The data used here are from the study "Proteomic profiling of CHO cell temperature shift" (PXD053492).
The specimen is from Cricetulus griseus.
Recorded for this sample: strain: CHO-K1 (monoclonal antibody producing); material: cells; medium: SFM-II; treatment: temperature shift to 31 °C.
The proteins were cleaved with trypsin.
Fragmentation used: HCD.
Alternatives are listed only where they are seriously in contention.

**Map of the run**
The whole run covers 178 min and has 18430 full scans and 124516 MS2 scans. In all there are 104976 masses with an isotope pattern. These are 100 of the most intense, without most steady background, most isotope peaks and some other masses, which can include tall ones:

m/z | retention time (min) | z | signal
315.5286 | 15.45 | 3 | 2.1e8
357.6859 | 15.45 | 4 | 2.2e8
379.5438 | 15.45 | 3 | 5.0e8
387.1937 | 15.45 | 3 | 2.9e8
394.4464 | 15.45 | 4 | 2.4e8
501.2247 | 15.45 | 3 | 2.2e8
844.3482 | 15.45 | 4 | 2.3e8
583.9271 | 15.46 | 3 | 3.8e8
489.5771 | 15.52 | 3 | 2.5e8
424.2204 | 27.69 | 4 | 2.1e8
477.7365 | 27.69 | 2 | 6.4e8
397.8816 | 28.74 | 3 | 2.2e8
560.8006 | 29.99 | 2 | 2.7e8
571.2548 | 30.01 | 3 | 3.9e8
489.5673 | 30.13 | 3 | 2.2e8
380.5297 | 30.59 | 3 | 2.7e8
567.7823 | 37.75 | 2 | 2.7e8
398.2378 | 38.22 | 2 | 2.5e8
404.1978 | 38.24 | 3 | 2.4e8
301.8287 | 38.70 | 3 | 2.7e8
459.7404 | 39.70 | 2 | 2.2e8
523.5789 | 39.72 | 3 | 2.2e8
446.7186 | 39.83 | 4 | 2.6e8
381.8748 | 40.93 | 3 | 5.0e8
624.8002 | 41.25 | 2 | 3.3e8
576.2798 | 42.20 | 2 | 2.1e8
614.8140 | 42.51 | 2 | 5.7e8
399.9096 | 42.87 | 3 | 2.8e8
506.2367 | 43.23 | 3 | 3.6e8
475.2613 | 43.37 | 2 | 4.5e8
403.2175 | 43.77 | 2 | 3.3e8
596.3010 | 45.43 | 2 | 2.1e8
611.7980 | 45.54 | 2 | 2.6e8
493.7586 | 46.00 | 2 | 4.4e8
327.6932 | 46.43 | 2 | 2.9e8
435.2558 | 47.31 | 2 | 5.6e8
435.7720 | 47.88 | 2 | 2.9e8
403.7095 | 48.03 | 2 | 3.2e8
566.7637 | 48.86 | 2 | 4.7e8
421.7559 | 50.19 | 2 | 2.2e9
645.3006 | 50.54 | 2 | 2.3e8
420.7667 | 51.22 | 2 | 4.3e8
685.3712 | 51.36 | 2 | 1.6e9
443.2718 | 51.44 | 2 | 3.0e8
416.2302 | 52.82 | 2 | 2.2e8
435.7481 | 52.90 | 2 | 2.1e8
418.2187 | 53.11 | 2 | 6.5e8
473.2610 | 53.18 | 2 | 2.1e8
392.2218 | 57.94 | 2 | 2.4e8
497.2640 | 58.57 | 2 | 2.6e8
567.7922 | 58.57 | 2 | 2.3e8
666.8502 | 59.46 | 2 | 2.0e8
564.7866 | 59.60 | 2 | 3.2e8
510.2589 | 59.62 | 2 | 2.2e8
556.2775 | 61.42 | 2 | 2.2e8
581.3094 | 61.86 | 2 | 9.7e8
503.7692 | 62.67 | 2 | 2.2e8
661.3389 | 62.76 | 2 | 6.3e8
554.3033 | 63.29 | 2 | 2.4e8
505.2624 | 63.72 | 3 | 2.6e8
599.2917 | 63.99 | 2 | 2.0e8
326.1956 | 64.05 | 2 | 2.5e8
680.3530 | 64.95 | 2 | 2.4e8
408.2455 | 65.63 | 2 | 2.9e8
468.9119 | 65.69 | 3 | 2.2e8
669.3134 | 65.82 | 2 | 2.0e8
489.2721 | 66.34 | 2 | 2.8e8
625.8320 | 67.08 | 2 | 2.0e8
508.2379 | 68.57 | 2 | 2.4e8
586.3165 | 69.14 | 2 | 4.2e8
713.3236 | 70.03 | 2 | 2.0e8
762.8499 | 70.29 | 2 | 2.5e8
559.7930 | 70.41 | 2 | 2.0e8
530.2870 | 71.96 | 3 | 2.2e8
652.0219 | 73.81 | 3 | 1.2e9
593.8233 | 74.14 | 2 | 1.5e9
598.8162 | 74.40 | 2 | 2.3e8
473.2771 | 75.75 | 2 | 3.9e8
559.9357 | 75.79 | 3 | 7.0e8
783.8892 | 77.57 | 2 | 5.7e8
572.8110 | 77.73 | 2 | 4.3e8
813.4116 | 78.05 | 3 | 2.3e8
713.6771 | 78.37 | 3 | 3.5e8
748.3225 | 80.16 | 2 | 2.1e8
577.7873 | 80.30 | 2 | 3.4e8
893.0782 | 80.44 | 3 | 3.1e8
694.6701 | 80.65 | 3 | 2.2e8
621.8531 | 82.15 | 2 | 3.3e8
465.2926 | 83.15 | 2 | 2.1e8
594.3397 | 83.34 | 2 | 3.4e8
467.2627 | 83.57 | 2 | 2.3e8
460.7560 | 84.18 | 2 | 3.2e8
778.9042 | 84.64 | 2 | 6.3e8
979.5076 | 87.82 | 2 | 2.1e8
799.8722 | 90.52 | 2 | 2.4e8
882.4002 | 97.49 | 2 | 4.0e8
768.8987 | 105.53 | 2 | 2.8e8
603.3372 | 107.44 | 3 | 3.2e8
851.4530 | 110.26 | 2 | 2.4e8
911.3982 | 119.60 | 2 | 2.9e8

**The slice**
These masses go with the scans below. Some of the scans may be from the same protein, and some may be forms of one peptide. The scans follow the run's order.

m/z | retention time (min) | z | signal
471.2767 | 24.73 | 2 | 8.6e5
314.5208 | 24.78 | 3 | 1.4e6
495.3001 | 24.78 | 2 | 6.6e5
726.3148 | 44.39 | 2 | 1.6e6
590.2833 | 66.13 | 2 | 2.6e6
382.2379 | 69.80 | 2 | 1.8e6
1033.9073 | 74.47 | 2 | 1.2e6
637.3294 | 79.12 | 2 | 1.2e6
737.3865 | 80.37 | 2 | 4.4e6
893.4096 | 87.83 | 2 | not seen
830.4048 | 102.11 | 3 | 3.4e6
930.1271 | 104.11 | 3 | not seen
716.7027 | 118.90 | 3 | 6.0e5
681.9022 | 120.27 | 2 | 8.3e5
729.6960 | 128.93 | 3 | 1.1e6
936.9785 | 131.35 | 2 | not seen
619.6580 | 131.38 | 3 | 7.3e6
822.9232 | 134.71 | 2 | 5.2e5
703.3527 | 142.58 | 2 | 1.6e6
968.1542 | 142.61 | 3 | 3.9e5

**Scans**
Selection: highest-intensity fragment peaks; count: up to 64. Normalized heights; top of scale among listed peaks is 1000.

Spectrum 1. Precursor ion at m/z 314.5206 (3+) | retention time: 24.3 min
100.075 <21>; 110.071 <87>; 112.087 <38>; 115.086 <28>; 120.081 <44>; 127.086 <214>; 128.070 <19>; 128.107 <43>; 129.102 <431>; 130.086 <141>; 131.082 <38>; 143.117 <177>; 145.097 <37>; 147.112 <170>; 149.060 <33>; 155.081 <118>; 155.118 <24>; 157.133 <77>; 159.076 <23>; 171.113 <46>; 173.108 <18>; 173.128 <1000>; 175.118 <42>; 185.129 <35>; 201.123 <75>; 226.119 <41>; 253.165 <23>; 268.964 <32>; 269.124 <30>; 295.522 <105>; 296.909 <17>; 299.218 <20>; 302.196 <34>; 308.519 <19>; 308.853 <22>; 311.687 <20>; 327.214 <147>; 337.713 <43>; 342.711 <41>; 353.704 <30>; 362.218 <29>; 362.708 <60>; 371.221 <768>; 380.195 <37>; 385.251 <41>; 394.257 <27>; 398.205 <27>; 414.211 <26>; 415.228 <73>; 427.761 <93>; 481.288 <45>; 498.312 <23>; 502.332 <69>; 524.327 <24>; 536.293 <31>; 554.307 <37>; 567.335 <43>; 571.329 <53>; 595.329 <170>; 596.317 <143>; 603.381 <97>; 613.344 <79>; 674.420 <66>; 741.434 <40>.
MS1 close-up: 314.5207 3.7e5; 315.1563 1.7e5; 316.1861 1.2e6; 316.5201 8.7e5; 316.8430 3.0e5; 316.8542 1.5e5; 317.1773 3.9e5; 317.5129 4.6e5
Proposed sequence: SLGLRPGNK
ID confidence: 99%
From: Eukaryotic translation elongation factor 1 epsilon-1 (EEF1E1, P70102)
Assigned peaks: a2 = 173.128, y7(2+) = 371.221, y1-H2O = 129.102, internal PG-CO = 127.086, internal LG-CO = 143.117, y1 = 147.112, internal GLR = 327.214, y1-NH3 = 130.086, internal PG = 155.081, y8(2+) = 427.761, b2 = 201.123, y4 = 415.228, y7-NH3(2+) = 362.708, y5 = 571.329, internal LG = 171.113, y6(2+) = 342.711, y7 = 741.434, y2(2+) = 131.082, immonium R-NH3 = 112.087, y5-NH3 = 554.307, internal PGN = 269.124, y4-NH3 = 398.205, prec-H2O(3+)+i = 308.853, prec-H2O(3+) = 308.519

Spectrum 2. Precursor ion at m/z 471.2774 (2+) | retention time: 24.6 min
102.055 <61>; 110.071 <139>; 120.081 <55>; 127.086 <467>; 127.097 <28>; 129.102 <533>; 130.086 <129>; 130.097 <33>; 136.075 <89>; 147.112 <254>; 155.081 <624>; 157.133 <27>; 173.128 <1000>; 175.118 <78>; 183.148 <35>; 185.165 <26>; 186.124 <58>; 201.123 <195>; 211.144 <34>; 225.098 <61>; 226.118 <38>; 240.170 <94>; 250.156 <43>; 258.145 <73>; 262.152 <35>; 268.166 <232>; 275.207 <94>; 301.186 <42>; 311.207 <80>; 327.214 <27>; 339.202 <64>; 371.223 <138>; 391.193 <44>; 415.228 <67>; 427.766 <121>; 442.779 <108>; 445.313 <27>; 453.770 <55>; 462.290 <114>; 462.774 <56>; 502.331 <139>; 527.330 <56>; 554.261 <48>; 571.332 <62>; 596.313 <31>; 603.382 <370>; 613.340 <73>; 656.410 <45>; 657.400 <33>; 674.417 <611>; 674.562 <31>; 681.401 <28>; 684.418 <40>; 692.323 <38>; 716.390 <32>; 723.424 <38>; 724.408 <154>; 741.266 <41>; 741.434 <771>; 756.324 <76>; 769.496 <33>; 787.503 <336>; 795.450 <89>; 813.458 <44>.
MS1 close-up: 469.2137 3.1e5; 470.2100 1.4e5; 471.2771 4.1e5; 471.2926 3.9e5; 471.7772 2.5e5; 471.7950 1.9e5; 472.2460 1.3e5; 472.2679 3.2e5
Same neutral mass as scan 1, in a different charge state and at about the same time. Shared peaks include that scan's b2, y1, y4, y5, y7 and y8(2+).
Proposed sequence: SLGLRPGNK
ID confidence: 99%
From: Eukaryotic translation elongation factor 1 epsilon-1 (EEF1E1, P70102)
Assigned peaks: a2 = 173.128, y7 = 741.434, y1-H2O = 129.102, y1 = 147.112, b2 = 201.123, y7-NH3 = 724.408, b4 = 371.223, y1-NH3 = 130.086, y8(2+) = 427.766, b8 = 795.450, b3 = 258.145, y4 = 415.228, y5 = 571.332, prec-NH3(2+) = 462.774, b5 = 527.330, y6 = 684.418, b7 = 681.401, internal GLR = 327.214
Looks chimeric with: GPLATGGIKK, 2+, precursor 471.29. Ions: b2 = 155.081, b3 = 268.166, y2 = 275.207, b4 = 339.202, y4 = 445.313, y5 = 502.331, y6 = 603.382, y7 = 674.417, y8 = 787.503

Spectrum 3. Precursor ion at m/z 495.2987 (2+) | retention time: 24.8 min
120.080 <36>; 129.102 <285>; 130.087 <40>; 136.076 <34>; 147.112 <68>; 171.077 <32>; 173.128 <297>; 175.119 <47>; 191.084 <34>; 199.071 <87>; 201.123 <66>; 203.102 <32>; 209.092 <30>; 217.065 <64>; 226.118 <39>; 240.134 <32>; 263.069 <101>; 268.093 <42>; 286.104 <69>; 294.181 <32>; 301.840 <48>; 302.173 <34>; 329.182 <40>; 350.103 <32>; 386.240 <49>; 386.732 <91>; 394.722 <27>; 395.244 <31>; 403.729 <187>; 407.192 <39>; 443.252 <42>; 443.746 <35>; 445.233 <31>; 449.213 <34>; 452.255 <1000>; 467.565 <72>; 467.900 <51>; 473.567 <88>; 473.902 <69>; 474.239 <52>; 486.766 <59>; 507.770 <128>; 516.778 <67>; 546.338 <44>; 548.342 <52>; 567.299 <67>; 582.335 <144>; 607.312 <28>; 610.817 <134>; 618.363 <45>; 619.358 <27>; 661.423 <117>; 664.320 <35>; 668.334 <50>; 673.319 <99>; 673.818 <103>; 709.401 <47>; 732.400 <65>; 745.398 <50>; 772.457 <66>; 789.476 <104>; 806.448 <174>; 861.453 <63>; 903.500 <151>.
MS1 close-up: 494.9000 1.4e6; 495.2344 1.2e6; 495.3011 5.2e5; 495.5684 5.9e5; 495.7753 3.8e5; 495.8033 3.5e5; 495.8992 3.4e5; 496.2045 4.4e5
Proposed sequence: SLQLTATKK
ID confidence: 98%
From: Peroxiredoxin-6 (Prdx6, A0A8C2LBB3)
Assigned peaks: a2 = 173.128, y1-H2O = 129.102, y6 = 661.423, y7 = 789.476, y7-NH3(2+) = 386.732, y1 = 147.112, b2 = 201.123, y7-NH3 = 772.457, y5 = 548.342, y7-H2O(2+) = 386.240, b3 = 329.182, y1-NH3 = 130.087, y7(2+) = 395.244

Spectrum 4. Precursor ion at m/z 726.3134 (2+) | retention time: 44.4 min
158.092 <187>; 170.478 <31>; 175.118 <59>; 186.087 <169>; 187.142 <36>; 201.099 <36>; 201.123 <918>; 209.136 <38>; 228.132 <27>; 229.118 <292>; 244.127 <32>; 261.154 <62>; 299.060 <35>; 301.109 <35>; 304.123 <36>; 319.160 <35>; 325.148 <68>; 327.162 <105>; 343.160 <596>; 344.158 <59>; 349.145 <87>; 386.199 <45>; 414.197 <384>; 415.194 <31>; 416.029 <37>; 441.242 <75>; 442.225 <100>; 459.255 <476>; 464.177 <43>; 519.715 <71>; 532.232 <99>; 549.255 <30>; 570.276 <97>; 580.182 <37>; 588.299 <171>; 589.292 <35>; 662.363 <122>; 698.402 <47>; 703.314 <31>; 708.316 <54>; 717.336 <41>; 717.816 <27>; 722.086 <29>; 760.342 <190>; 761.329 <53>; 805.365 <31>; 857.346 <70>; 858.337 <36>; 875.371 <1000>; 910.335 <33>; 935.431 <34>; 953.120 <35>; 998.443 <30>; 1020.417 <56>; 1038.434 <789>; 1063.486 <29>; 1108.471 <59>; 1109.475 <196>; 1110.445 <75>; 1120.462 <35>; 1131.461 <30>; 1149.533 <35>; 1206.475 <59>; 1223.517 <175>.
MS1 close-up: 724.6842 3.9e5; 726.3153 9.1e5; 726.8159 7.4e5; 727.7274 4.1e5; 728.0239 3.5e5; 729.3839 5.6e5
Proposed sequence: DINAYN[Deamidated]GDEPTNK
ID confidence: 98%
From: Peroxiredoxin-6 (Prdx6, A0A8C2LBB3)
Assigned peaks: y8 = 875.371, a2 = 201.123, y9 = 1038.434, b3 = 343.160, y4 = 459.255, b4 = 414.197, b2 = 229.118, y10 = 1109.475, y7 = 760.342, internal NA-CO = 158.092, y11 = 1223.517, y5 = 588.299, internal NA = 186.087, y4-NH3 = 442.225, y4-H2O = 441.242, y9(2+) = 519.715, b3-H2O = 325.148, y2 = 261.154, y11-NH3 = 1206.475, y9-H2O = 1020.417, internal NAYN[Deamidated] = 464.177, y8-NH3 = 858.337, y2-NH3 = 244.127, y6 = 703.314, internal IN = 228.132

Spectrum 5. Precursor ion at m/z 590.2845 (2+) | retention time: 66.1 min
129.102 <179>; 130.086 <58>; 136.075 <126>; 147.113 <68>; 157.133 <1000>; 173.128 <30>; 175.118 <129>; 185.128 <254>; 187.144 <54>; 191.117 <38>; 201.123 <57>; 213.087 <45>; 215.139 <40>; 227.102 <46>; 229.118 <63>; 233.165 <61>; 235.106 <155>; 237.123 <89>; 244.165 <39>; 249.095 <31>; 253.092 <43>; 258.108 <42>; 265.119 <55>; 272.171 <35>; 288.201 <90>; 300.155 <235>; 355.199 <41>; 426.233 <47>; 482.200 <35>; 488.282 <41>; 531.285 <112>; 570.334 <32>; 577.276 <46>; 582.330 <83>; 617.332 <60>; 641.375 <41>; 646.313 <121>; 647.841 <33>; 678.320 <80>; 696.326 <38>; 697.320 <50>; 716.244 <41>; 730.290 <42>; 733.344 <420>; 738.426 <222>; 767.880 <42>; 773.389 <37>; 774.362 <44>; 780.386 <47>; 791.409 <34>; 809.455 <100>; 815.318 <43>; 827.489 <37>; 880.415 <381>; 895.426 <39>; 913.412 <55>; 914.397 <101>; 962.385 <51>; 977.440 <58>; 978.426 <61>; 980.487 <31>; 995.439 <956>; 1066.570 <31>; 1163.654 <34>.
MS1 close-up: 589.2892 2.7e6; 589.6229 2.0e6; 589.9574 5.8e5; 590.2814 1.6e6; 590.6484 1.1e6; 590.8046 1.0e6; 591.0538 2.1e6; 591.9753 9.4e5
Proposed sequence: AIDFSDNEIR
ID confidence: 99%
From: Small nuclear ribonucleoprotein polypeptide A' (Snrpa1, A0A3L7HXL1)
Assigned peaks: a2 = 157.133, y8 = 995.439, y6 = 733.344, y7 = 880.415, b2 = 185.128, b3 = 300.155, internal FS = 235.106, y1 = 175.118, y5 = 646.313, y4 = 531.285, y2 = 288.201, internal ID = 229.118, internal ID-CO = 201.123

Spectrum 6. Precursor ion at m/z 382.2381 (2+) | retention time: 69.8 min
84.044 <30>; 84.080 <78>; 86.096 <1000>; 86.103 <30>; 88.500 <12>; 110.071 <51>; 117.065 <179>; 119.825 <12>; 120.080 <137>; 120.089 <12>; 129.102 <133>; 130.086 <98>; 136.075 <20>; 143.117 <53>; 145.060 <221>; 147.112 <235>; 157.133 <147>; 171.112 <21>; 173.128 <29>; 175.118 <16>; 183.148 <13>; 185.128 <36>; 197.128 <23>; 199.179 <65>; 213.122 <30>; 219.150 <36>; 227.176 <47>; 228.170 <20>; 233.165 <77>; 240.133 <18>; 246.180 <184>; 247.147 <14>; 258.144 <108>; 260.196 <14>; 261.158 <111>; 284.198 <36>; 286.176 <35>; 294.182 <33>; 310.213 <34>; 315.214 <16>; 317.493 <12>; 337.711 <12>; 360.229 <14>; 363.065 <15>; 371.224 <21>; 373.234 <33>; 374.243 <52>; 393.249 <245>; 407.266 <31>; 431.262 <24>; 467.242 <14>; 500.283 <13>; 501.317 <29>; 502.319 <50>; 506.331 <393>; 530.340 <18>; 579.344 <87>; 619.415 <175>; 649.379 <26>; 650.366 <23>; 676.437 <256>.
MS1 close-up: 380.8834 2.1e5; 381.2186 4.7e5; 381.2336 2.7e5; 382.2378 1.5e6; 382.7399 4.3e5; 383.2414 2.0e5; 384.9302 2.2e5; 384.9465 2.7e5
Proposed sequence: SGLLFVK
ID confidence: 99%
From: Ribonuclease H2 subunit B (Rnaseh2b, A0A061IKH0)
Assigned peaks: immonium L/I = 86.096, y4 = 506.331, y6 = 676.437, y3 = 393.249, y1 = 147.112, b2 = 145.060, y2 = 246.180, a2 = 117.065, y5 = 619.415, immonium F = 120.080, y1-H2O = 129.102, internal LF = 261.158, b3 = 258.144, y1-NH3 = 130.086, immonium K-NH3 = 84.080, internal LF-CO = 233.165, internal LL-CO = 199.179, internal GL-CO = 143.117, internal LLF = 374.243, internal LL = 227.176, internal GLL = 284.198, y5(2+) = 310.213, prec-H2O(2+) = 373.234, internal GLLF = 431.262, internal GL = 171.112, b4 = 371.224, y2-H2O = 228.170, b3-H2O = 240.133, internal LFV = 360.229, b5-H2O = 500.283

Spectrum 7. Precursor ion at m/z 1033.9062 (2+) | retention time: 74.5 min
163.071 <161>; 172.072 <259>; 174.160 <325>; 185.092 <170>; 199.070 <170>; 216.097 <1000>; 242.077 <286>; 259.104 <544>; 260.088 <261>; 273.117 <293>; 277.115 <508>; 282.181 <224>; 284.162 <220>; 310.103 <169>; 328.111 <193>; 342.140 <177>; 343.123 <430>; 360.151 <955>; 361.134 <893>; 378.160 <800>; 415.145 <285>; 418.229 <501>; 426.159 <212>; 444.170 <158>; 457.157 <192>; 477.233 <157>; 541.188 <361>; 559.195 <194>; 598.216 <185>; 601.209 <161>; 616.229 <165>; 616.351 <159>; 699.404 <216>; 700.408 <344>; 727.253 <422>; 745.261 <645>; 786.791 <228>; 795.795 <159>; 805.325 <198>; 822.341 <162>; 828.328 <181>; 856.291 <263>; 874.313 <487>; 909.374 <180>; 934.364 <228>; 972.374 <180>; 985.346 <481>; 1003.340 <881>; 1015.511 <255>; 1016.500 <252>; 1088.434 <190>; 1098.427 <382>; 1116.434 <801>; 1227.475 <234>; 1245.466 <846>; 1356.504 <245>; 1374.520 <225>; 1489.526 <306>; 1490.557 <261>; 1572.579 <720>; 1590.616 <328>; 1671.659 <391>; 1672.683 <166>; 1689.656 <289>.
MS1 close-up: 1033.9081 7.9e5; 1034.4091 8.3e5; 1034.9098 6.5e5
Proposed sequence: SGPSDDGEEELEEDTVTNGS
ID confidence: 99%
From: Small nuclear ribonucleoprotein polypeptide A' (Snrpa1, A0A3L7HXL1)
Assigned peaks: internal TN = 216.097, y4-H2O = 360.151, y4-NH3 = 361.134, b10 = 1003.340, b12 = 1245.466, b11 = 1116.434, y4 = 378.160, b15-H2O = 1572.579, b8 = 745.261, y3-H2O = 259.104, y3 = 277.115, b9 = 874.313, b10-H2O = 985.346, b8-H2O = 727.253, b16-H2O = 1671.659, b11-H2O = 1098.427, b6-H2O = 541.188, b15 = 1590.616, b14 = 1489.526, internal TNG = 273.117, b16 = 1689.656, internal PSDD = 415.145, b9-H2O = 856.291, y3-NH3 = 260.088, internal NG = 172.072, b13-H2O = 1356.504, b12-H2O = 1227.475, y9-NH3 = 934.364, b13 = 1374.520, b5-H2O = 426.159, y8-NH3 = 805.325, b6 = 559.195, a11 = 1088.434, b7-H2O = 598.216, internal PS = 185.092, b7 = 616.229, y8 = 822.341, y2 = 163.071, internal PSDDGE = 601.209, b5 = 444.170, y5 = 477.233

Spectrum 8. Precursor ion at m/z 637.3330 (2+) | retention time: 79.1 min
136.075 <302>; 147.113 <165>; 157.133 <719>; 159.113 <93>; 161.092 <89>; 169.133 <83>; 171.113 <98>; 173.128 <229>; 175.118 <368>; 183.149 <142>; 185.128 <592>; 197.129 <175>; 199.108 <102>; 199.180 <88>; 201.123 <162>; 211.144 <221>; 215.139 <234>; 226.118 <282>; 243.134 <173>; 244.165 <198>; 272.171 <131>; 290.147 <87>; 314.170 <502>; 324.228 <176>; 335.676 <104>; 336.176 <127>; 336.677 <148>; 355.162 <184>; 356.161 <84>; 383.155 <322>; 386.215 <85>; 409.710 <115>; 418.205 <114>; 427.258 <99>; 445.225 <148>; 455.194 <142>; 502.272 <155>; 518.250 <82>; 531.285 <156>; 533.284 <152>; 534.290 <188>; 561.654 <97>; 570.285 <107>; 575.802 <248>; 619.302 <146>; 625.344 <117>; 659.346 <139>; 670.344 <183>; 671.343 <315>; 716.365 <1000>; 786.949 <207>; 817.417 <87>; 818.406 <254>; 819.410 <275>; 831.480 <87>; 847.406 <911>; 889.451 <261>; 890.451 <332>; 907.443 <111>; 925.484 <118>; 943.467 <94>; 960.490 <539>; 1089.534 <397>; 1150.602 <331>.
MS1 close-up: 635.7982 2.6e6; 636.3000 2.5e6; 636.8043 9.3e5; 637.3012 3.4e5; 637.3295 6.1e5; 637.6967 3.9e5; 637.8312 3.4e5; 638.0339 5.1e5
Proposed sequence: ALELMGQLQDR
ID confidence: 99%
From: Huntingtin-interacting protein 1-related protein (Hip1r, A0A8C2MJ00)
Assigned peaks: y6 = 716.365, y7 = 847.406, a2 = 157.133, b2 = 185.128, y8 = 960.490, b3 = 314.170, y9 = 1089.534, y1 = 175.118, internal LE-CO = 215.139, internal LE = 243.134, y4 = 531.285, y5 = 659.346, y3 = 418.205, b4 = 427.258, y8-NH3 = 943.467, y2 = 290.147

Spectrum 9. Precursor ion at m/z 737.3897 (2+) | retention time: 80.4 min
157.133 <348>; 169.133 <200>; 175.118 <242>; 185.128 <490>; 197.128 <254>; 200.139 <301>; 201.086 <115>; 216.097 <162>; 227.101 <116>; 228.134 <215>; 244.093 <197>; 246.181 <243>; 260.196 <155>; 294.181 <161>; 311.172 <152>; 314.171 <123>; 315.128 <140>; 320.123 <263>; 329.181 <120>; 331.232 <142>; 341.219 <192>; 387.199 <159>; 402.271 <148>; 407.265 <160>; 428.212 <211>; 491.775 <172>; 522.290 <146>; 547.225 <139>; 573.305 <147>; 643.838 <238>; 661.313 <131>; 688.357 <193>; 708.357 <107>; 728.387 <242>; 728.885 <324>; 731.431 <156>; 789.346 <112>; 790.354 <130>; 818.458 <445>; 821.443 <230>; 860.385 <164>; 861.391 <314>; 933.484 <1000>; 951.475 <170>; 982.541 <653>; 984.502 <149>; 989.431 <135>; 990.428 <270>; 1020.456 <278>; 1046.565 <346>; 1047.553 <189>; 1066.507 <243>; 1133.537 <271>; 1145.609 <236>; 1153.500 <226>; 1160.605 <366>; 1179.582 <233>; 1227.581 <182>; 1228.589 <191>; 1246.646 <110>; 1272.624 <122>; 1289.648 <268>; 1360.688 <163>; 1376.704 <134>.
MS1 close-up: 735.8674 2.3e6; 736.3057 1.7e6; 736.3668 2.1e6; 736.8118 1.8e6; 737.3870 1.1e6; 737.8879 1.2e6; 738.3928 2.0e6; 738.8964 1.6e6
Proposed sequence: IAENLDSSELAALK
ID confidence: 99%
From: Caspase-8 (Casp8, B2CMK5)
Assigned peaks: y9 = 933.484, b2 = 185.128, y8 = 818.458, y11 = 1160.605, a2 = 157.133, y10 = 1046.565, prec-H2O(2+)+i = 728.885, y12 = 1289.648, prec-H2O(2+) = 728.387, b4 = 428.212, y13 = 1360.688, y7 = 731.431, y2 = 260.196, y4 = 402.271, y3 = 331.232, internal AEN = 315.128, b3 = 314.171, y12-NH3 = 1272.624
Looks chimeric with: DGFYEAELC[Carbamidomethyl]PDR, 2+, precursor 736.31. Ions: y1 = 175.118, b3 = 320.123, y3 = 387.199, y4 = 547.225, y7 = 860.385, y8 = 989.431

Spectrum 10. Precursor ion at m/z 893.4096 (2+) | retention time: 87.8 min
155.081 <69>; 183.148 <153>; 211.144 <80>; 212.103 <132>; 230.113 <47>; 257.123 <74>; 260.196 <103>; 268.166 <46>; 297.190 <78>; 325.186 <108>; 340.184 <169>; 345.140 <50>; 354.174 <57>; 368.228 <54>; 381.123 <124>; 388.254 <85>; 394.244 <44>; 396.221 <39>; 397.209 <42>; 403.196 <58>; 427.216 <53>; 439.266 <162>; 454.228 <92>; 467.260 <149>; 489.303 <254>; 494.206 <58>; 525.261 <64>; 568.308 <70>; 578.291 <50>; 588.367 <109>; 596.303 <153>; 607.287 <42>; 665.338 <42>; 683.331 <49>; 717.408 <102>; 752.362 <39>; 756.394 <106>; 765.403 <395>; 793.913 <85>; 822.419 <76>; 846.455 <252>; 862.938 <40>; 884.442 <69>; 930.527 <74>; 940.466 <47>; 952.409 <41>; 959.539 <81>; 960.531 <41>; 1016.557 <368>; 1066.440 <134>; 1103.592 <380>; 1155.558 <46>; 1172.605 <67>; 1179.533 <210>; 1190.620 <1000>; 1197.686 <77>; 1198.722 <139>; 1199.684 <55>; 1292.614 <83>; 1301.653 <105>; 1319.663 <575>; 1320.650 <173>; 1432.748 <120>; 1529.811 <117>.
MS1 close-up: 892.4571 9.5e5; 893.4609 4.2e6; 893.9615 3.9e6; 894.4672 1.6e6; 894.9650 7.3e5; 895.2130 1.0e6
Proposed sequence: GYC[Carbamidomethyl]LIINNNDFSEAR
ID confidence: 90%
From: Caspase-8 (Casp8, B2CMK5)
Assigned peaks: y10 = 1179.533, y9 = 1066.440, b3 = 381.123, y11 = 1292.614, b4 = 494.206, b5 = 607.287, y8 = 952.409
Looks chimeric with: AAGGPLESSGIEEVTQLK, 2+, precursor 893.46. Ions: b4 = 257.123, y2 = 260.196, b5 = 354.174, y3 = 388.254, b6 = 467.260, y4 = 489.303, y5 = 588.367, b7 = 596.303, b8 = 683.331, y6 = 717.408, y7 = 846.455, b11 = 940.466, y8 = 959.539, y9 = 1016.557, y10 = 1103.592, y11 = 1190.620, y12 = 1319.663, y13 = 1432.748

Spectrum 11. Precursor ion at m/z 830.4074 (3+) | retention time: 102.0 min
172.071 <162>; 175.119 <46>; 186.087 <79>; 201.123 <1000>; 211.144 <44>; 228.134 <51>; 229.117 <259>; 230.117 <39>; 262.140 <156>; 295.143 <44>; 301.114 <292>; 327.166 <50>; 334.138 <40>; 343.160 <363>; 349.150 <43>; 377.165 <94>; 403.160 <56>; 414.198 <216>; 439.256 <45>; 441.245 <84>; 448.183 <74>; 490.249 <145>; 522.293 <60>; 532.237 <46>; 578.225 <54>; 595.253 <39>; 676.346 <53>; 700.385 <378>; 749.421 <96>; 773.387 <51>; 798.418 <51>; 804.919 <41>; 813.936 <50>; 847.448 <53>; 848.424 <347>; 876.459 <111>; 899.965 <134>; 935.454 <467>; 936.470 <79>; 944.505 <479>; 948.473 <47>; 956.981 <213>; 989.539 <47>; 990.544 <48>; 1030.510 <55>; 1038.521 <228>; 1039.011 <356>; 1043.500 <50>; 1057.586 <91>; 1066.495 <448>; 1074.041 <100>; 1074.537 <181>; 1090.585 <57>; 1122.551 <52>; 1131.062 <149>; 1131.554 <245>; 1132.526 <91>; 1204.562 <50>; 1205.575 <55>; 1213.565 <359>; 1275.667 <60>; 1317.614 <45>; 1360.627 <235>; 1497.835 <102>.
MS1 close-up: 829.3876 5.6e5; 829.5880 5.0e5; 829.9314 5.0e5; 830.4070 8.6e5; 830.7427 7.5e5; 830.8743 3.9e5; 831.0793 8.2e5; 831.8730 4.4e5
Against scan 4, the neutral mass is about 1037.59 Da heavier. Recurring here: scan 4's b2, b3 and b4. Moved by the same mass, divided by the ion's charge: scan 4's y9(2+) to 1038.521 (y18(2+) here).
Proposed sequence: DINAYNGDEPTNKLPFPIIDDK
ID confidence: 99%
From: Peroxiredoxin-6 (Prdx6, A0A8C2LBB3)
Assigned peaks: a2 = 201.123, y8 = 944.505, y6 = 700.385, b3 = 343.160, b2 = 229.117, y18(2+) = 1038.521, b4 = 414.198, y17(2+) = 956.981, y19(2+)+i = 1074.537, y2 = 262.140, y20(2+) = 1131.062, y4 = 490.249, y16(2+) = 899.965, y13 = 1497.835, y19(2+) = 1074.041, y13(2+) = 749.421, y3 = 377.165, y9 = 1057.586, internal PTNK = 441.245, internal NA = 186.087, y7 = 847.448, y20-NH3(2+) = 1122.551, internal IN = 228.134, y14(2+) = 813.936, y17-NH3(2+) = 948.473, internal PIID = 439.256, internal LP = 211.144, internal NAY = 349.150, y14-H2O(2+) = 804.919
Looks chimeric with: NGEFFMSPNDFVTR, 2+, precursor 830.87. Ions: b2 = 172.071, y1 = 175.119, b3 = 301.114, b4 = 448.183, b5 = 595.253, y7 = 848.424, y8 = 935.454, y9 = 1066.495, y10 = 1213.565, y11 = 1360.627

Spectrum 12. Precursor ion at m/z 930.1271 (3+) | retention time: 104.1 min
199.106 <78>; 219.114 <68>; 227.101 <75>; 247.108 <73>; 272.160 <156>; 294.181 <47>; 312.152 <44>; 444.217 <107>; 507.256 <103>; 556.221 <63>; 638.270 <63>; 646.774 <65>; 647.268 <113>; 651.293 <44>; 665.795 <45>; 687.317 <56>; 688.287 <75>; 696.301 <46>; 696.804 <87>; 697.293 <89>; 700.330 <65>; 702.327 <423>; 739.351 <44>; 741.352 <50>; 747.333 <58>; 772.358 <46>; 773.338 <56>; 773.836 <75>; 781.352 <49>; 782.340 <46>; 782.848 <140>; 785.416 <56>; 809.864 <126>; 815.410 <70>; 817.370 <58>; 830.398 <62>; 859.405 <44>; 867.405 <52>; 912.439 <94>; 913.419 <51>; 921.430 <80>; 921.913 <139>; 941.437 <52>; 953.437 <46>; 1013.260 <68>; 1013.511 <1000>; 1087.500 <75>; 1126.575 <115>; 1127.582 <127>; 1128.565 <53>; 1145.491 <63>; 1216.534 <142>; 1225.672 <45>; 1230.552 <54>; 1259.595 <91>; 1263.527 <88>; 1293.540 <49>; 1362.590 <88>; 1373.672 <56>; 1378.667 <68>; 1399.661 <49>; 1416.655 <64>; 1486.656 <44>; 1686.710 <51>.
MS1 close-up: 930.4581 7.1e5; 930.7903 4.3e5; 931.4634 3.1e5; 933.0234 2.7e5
Proposed sequence: VATPVDW[Dioxidation]KEGDSVM[Oxidation]VLPTIPEEEAK
ID confidence: 35%
From: Peroxiredoxin-6 (Prdx6, A0A8C2LBB3), if the peptide is right
Assigned peaks: y9 = 1013.511, y6 = 702.327, b3 = 272.160, y10+i = 1127.582, y10 = 1126.575, y9(2+) = 507.256, b8-NH3 = 912.439, y17-H2O(2+) = 921.430, internal TP = 199.106, internal PE = 227.101, b14-NH3(2+) = 773.836, internal VM[Oxidation] = 247.108, y7 = 815.410, internal VM[Oxidation]-CO = 219.114, b13-NH3(2+) = 700.330, b13 = 1416.655, internal PEEEA = 556.221, b14-H2O(2+) = 773.338, b11 = 1230.552, b13-NH3 = 1399.661, b14(2+) = 782.340, y11 = 1225.672, internal PVD = 312.152

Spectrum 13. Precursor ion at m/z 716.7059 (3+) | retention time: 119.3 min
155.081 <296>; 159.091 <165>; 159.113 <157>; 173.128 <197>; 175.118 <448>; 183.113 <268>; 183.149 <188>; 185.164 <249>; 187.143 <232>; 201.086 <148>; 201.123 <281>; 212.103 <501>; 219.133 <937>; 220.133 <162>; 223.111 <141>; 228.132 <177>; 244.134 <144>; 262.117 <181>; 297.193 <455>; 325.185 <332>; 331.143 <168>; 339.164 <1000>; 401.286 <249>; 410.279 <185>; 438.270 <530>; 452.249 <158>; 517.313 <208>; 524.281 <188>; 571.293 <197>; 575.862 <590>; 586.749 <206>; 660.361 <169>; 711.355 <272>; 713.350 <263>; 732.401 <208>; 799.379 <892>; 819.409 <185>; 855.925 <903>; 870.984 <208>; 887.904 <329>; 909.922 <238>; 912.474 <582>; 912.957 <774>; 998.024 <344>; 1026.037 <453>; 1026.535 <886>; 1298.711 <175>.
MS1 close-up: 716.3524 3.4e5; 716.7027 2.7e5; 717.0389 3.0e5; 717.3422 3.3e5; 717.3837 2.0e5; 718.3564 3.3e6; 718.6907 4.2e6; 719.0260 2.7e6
Proposed sequence: PGGLLLGDLAPNFEANTTIGR + a sodium ion in place of a proton (+21.982 Da) (site open)
ID confidence: 40%
From: Peroxiredoxin-6 (Prdx6, A0A8C2LBB3), if the peptide is right
Assigned peaks: y16(2+) = 855.925, y15(2+) = 799.379, y20(2+)+i = 1026.535, y17(2+) = 912.474, b5 = 438.270, b3 = 212.103, a4 = 297.193, y20(2+) = 1026.037, y1 = 175.118, b4 = 325.185, b2 = 155.081, y13(2+) = 713.350, y7 = 732.401, internal GGL = 228.132

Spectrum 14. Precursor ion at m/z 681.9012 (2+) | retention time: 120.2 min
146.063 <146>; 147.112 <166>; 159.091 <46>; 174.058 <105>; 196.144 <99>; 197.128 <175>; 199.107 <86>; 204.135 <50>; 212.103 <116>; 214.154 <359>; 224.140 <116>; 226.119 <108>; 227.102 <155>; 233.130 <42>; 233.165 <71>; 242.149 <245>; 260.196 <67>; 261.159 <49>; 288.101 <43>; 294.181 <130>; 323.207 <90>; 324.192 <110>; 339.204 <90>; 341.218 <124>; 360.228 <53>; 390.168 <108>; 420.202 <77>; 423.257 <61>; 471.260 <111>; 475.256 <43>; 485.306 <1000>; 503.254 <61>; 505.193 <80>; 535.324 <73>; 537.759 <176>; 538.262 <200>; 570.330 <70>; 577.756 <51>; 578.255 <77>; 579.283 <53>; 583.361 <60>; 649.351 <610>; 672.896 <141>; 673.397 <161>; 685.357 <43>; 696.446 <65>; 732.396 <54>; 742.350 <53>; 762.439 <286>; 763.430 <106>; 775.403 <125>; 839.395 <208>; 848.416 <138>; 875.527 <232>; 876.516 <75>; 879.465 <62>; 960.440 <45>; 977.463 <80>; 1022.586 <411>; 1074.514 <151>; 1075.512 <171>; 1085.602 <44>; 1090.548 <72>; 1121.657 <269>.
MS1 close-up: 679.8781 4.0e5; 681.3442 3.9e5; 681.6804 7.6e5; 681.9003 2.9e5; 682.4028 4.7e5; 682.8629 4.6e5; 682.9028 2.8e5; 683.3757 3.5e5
Proposed sequence: QLVFLLPEYLK
ID confidence: 99%
From: Ribonuclease H2 subunit B (Rnaseh2b, A0A061IKH0)
Assigned peaks: y5 = 649.351, y8 = 1022.586, a2 = 214.154, y6 = 762.439, y9 = 1121.657, b2 = 242.149, y7 = 875.527, y1 = 147.112, prec-NH3(2+) = 673.397, internal PE = 227.102, prec-H2O(2+) = 672.896, b3 = 341.218, b2-H2O = 224.140, b4-NH3 = 471.260, b3-NH3 = 324.192, internal PEY = 390.168, b3-H2O = 323.207, internal PE-CO = 199.107, internal FL-CO = 233.165, y2 = 260.196, b6-H2O = 696.446, y3 = 423.257, b5-H2O = 583.361, internal LVF = 360.228, internal FL = 261.159, b9-H2O = 1085.602

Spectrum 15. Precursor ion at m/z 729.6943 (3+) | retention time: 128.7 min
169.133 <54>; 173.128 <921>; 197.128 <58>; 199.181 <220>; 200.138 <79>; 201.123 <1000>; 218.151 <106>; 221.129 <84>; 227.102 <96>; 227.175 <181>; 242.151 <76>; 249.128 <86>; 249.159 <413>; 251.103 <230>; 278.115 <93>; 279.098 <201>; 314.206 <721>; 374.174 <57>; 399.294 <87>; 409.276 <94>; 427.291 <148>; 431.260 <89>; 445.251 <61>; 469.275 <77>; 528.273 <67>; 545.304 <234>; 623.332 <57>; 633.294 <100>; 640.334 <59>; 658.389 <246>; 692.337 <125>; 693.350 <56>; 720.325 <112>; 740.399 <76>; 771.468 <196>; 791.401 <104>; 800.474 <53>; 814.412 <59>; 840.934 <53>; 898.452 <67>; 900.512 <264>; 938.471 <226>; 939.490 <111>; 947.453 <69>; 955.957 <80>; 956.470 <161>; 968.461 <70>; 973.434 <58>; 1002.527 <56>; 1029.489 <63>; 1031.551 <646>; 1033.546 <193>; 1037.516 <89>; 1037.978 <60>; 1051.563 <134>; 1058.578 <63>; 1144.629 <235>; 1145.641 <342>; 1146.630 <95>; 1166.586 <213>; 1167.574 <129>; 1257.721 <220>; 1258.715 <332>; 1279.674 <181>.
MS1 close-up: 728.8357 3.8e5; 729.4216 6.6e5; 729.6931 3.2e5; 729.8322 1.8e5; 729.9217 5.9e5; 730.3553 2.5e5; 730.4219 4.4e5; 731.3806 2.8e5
Proposed sequence: LYDDNSSLLDIFVEMEKR
ID confidence: 90%
From: Caspase-8 (Casp8, B2CMK5)
Assigned peaks: a2 = 249.159, y7 = 938.471, y9 = 1166.586, y8-H2O = 1033.546, y10 = 1279.674, y8 = 1051.563, y5 = 692.337, y6 = 791.401, y16(2+) = 955.957, y12(2+) = 740.399, y16-NH3(2+) = 947.453, y15(2+) = 898.452, y10(2+) = 640.334, b3-H2O = 374.174, y14(2+) = 840.934
Looks chimeric with: TVLIMELINNVAK, 2+, precursor 729.42. Ions: b2 = 201.123, y2 = 218.151, b3 = 314.206, b4 = 427.291, y4 = 431.260, y5 = 545.304, y6 = 658.389, y7 = 771.468, y8 = 900.512, y9 = 1031.551, y11 = 1257.721

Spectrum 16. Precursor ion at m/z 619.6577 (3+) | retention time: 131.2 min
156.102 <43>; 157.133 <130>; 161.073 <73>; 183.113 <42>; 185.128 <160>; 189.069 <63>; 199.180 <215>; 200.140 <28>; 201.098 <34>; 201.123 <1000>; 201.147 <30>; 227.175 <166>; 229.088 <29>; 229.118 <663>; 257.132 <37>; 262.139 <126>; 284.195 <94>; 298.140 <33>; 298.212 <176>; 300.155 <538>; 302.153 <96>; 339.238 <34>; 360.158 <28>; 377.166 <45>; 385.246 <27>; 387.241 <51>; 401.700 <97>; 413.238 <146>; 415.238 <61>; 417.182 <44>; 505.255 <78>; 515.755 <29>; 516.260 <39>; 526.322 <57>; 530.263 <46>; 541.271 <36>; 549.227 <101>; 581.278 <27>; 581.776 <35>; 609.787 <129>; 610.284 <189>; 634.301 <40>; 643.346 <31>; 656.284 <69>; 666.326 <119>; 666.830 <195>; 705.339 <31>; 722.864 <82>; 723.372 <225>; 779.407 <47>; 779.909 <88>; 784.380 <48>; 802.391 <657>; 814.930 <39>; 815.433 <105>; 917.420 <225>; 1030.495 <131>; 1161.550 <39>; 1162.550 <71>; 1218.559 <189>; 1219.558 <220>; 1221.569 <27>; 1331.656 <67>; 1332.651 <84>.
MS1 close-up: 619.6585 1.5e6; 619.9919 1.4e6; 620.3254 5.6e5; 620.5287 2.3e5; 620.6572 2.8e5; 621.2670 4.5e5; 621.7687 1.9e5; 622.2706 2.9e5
Proposed sequence: DLAILLGMLDPAEKDDK
ID confidence: 99%
From: Peroxiredoxin-6 (Prdx6, A0A8C2LBB3)
Assigned peaks: a2 = 201.123, b2 = 229.118, y7 = 802.391, b3 = 300.155, y8 = 917.420, y11+i = 1219.558, internal IL-CO = 199.180, y11 = 1218.559, y11(2+)+i = 610.284, internal LAI = 298.212, internal IL = 227.175, internal LA = 185.128, b4 = 413.238, y9 = 1030.495, internal LA-CO = 157.133, y11(2+) = 609.787, y2 = 262.139, y12(2+) = 666.326, y7(2+) = 401.700, internal LGM = 302.153, internal LLG = 284.195, y14(2+)+i = 779.909, y12+i = 1332.651, y13(2+) = 722.864, y4 = 505.255, internal GM-CO = 161.073, internal PAEKDD = 656.284, y12 = 1331.656, internal GM = 189.069, internal LLGM = 415.238, b5 = 526.322, y7-H2O = 784.380, y14(2+) = 779.407, y3 = 377.166, internal GMLD = 417.182, y5 = 634.301, y15(2+) = 814.930, y10 = 1161.550, y10(2+)+i = 581.776, internal PAE = 298.140, y6 = 705.339, y9(2+) = 515.755, internal MLD = 360.158, a4 = 385.246, y10(2+) = 581.278

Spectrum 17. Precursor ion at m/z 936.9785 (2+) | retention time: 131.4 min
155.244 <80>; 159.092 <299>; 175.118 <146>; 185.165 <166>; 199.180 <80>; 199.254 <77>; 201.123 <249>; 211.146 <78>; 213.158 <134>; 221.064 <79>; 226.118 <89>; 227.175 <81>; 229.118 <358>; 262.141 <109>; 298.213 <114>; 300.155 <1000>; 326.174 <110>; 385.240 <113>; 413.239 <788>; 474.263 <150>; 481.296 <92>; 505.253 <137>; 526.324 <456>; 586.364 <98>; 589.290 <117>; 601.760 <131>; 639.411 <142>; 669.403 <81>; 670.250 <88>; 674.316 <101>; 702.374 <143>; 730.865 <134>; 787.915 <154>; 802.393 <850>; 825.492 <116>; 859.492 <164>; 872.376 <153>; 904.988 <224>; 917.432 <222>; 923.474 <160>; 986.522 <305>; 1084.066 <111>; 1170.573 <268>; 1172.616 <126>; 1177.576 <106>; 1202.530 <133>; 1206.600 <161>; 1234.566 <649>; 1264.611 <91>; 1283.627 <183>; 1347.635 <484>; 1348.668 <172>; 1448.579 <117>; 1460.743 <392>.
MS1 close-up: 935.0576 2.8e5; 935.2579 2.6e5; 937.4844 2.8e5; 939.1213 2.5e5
Compared with scan 16, the neutral mass is about 15.99 Da heavier. Shared peaks include that scan's b2, b3, b4, b5, y2, y4, y7 and y8. Shifted by that mass, divided by the ion's charge: scan 16's y11 to 1234.566, y12 to 1347.635, y12(2+) to 674.316, y13(2+) to 730.865.
Proposed sequence: DLAILLGM[Oxidation]LDPAEKDDK
ID confidence: 99%
From: Peroxiredoxin-6 (Prdx6, A0A8C2LBB3)
Assigned peaks: b3 = 300.155, y7 = 802.393, b4 = 413.239, y11 = 1234.566, y12 = 1347.635, b5 = 526.324, y13 = 1460.743, b2 = 229.118, a2 = 201.123, prec-CH4SO(2+) = 904.988, y8 = 917.432, b6 = 639.411, y4 = 505.253, y13(2+) = 730.865, internal LAI = 298.213, y2 = 262.141, y12(2+) = 674.316, internal IL = 227.175, internal IL-CO = 199.180

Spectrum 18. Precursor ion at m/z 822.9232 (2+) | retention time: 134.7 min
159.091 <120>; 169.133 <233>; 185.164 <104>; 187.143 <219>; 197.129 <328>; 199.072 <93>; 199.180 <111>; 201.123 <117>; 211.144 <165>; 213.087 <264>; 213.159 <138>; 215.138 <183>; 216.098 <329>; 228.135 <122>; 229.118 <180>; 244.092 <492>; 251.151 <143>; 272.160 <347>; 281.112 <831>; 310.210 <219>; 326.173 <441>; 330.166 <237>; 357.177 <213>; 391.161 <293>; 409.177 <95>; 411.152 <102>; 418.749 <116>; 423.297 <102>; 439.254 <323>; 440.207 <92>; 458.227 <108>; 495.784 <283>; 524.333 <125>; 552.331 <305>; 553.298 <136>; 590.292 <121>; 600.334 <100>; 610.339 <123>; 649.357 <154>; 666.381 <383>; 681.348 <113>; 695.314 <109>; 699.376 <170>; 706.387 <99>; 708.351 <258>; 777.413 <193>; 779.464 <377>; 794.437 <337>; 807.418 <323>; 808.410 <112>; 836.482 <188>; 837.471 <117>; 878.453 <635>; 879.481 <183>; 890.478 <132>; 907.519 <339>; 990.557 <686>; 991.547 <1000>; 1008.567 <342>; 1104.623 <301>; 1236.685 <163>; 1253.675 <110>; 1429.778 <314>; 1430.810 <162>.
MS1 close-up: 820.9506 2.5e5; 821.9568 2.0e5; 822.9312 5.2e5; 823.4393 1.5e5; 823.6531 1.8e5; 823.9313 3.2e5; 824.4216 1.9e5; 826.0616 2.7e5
Proposed sequence: IPVIENLGATLDQFD
ID confidence: 99%
From: Small nuclear ribonucleoprotein polypeptide A' (Snrpa1, A0A3L7HXL1)
Assigned peaks: b10-NH3 = 991.547, y2 = 281.112, b10-H2O = 990.557, b6 = 666.381, b7 = 779.464, b10 = 1008.567, b9 = 907.519, internal PVIE = 439.254, b5 = 552.331, b11-NH3 = 1104.623, y3-H2O = 391.161, internal TLD = 330.166, b3 = 310.210, internal IEN = 357.177, b8 = 836.482, b2 = 211.144, b12 = 1236.685, b6-NH3 = 649.357, internal PVIEN = 553.298, b4 = 423.297, y3 = 409.177

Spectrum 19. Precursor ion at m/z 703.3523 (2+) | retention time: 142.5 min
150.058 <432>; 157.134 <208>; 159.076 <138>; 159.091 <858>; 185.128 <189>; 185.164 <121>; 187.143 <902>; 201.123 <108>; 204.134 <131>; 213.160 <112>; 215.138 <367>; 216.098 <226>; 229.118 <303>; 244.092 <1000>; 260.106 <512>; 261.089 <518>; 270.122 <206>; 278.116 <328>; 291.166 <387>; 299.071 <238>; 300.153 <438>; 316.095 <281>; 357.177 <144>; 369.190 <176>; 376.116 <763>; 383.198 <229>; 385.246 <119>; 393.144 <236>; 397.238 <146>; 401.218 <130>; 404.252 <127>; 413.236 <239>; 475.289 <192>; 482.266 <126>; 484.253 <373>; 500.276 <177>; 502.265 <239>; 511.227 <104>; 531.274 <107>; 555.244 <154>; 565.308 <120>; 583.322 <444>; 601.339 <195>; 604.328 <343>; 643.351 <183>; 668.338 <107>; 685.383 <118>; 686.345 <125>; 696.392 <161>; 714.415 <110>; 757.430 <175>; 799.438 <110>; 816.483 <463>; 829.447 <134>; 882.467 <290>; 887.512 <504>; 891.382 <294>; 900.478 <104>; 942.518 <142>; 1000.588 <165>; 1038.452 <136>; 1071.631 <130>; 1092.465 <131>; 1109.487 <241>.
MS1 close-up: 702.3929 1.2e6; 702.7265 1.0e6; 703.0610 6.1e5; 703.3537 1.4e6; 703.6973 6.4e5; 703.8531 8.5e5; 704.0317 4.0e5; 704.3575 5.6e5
Proposed sequence: no confident match

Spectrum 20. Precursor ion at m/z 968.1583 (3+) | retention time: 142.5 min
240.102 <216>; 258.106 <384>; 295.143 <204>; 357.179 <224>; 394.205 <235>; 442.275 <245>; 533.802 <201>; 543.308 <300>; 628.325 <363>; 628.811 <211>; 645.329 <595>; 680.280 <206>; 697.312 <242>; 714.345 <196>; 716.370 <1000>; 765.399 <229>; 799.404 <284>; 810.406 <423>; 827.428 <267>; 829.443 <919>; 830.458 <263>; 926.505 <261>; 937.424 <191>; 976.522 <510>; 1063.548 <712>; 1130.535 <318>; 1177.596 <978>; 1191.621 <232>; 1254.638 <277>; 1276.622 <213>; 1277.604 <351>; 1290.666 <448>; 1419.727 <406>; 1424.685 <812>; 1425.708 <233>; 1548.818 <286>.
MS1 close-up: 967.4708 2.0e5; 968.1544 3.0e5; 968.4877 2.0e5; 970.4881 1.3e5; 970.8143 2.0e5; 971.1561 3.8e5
Proposed sequence: LNSGDNLIVEEAVQELNSFLAQENVR selected as M+1
ID confidence: 90%
From: E3 ubiquitin protein ligase (Rnf20, G3HJY1)
Assigned peaks: y6 = 716.370, y10 = 1177.596, y7 = 829.443, y9 = 1063.548, y5 = 645.329, y8 = 976.522, y11 = 1290.666, b8-NH3 = 810.406, y12 = 1419.727, internal QE = 258.106, b8 = 827.428, b9 = 926.505, b7-NH3 = 697.312, y13-H2O(2+) = 765.399, internal VQE = 357.179, b7 = 714.345

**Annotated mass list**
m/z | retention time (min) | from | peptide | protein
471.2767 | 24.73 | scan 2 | SLGLRPGNK | EEF1E1
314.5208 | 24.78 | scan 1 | SLGLRPGNK | EEF1E1
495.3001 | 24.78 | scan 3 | SLQLTATKK | Prdx6
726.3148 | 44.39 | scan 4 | DINAYN[Deamidated]GDEPTNK | Prdx6
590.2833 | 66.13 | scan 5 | AIDFSDNEIR | Snrpa1
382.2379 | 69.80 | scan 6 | SGLLFVK | Rnaseh2b
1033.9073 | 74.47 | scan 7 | SGPSDDGEEELEEDTVTNGS | Snrpa1
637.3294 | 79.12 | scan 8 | ALELMGQLQDR | Hip1r
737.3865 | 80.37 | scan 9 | IAENLDSSELAALK | Casp8
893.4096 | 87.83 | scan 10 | GYC[Carbamidomethyl]LIINNNDFSEAR | Casp8
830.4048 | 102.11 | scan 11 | DINAYNGDEPTNKLPFPIIDDK | Prdx6
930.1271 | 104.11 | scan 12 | VATPVDW[Dioxidation]KEGDSVM[Oxidation]VLPTIPEEEAK (only a guess) | Prdx6, if the peptide is right
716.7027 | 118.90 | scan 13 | PGGLLLGDLAPNFEANTTIGR and a sodium ion in place of a proton (+21.982 Da), position not fixed by the fragments (only a guess) | Prdx6, if the peptide is right
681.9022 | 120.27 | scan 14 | QLVFLLPEYLK | Rnaseh2b
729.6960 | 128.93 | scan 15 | LYDDNSSLLDIFVEMEKR | Casp8
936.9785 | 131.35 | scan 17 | DLAILLGM[Oxidation]LDPAEKDDK | Prdx6
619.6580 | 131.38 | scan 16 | DLAILLGMLDPAEKDDK | Prdx6
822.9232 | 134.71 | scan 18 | IPVIENLGATLDQFD | Snrpa1
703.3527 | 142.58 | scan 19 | no label | -
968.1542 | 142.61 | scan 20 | LNSGDNLIVEEAVQELNSFLAQENVR selected as M+1 | Rnf20

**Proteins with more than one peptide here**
- Scans 3, 4, 11, 16 and 17: 4 peptides of Peroxiredoxin-6 (Prdx6, A0A8C2LBB3). These scans cover residues 85-106, 109-125 and 166-174 of its 224 residues. Scans 12 and 13 may belong here too.
- Scans 5, 7 and 18: 3 peptides of Small nuclear ribonucleoprotein polypeptide A' (Snrpa1, A0A3L7HXL1). These scans cover residues 31-55 and 236-255 of its 255 residues.
- Scans 6 and 14: 2 peptides of Ribonuclease H2 subunit B (Rnaseh2b, A0A061IKH0). These scans cover residues 14-24 and 32-38 of its 307 residues.
- Scans 9, 10 and 15: 3 peptides of Caspase-8 (Casp8, B2CMK5). These scans cover residues 10-23, 133-150 and 237-251 of its 481 residues.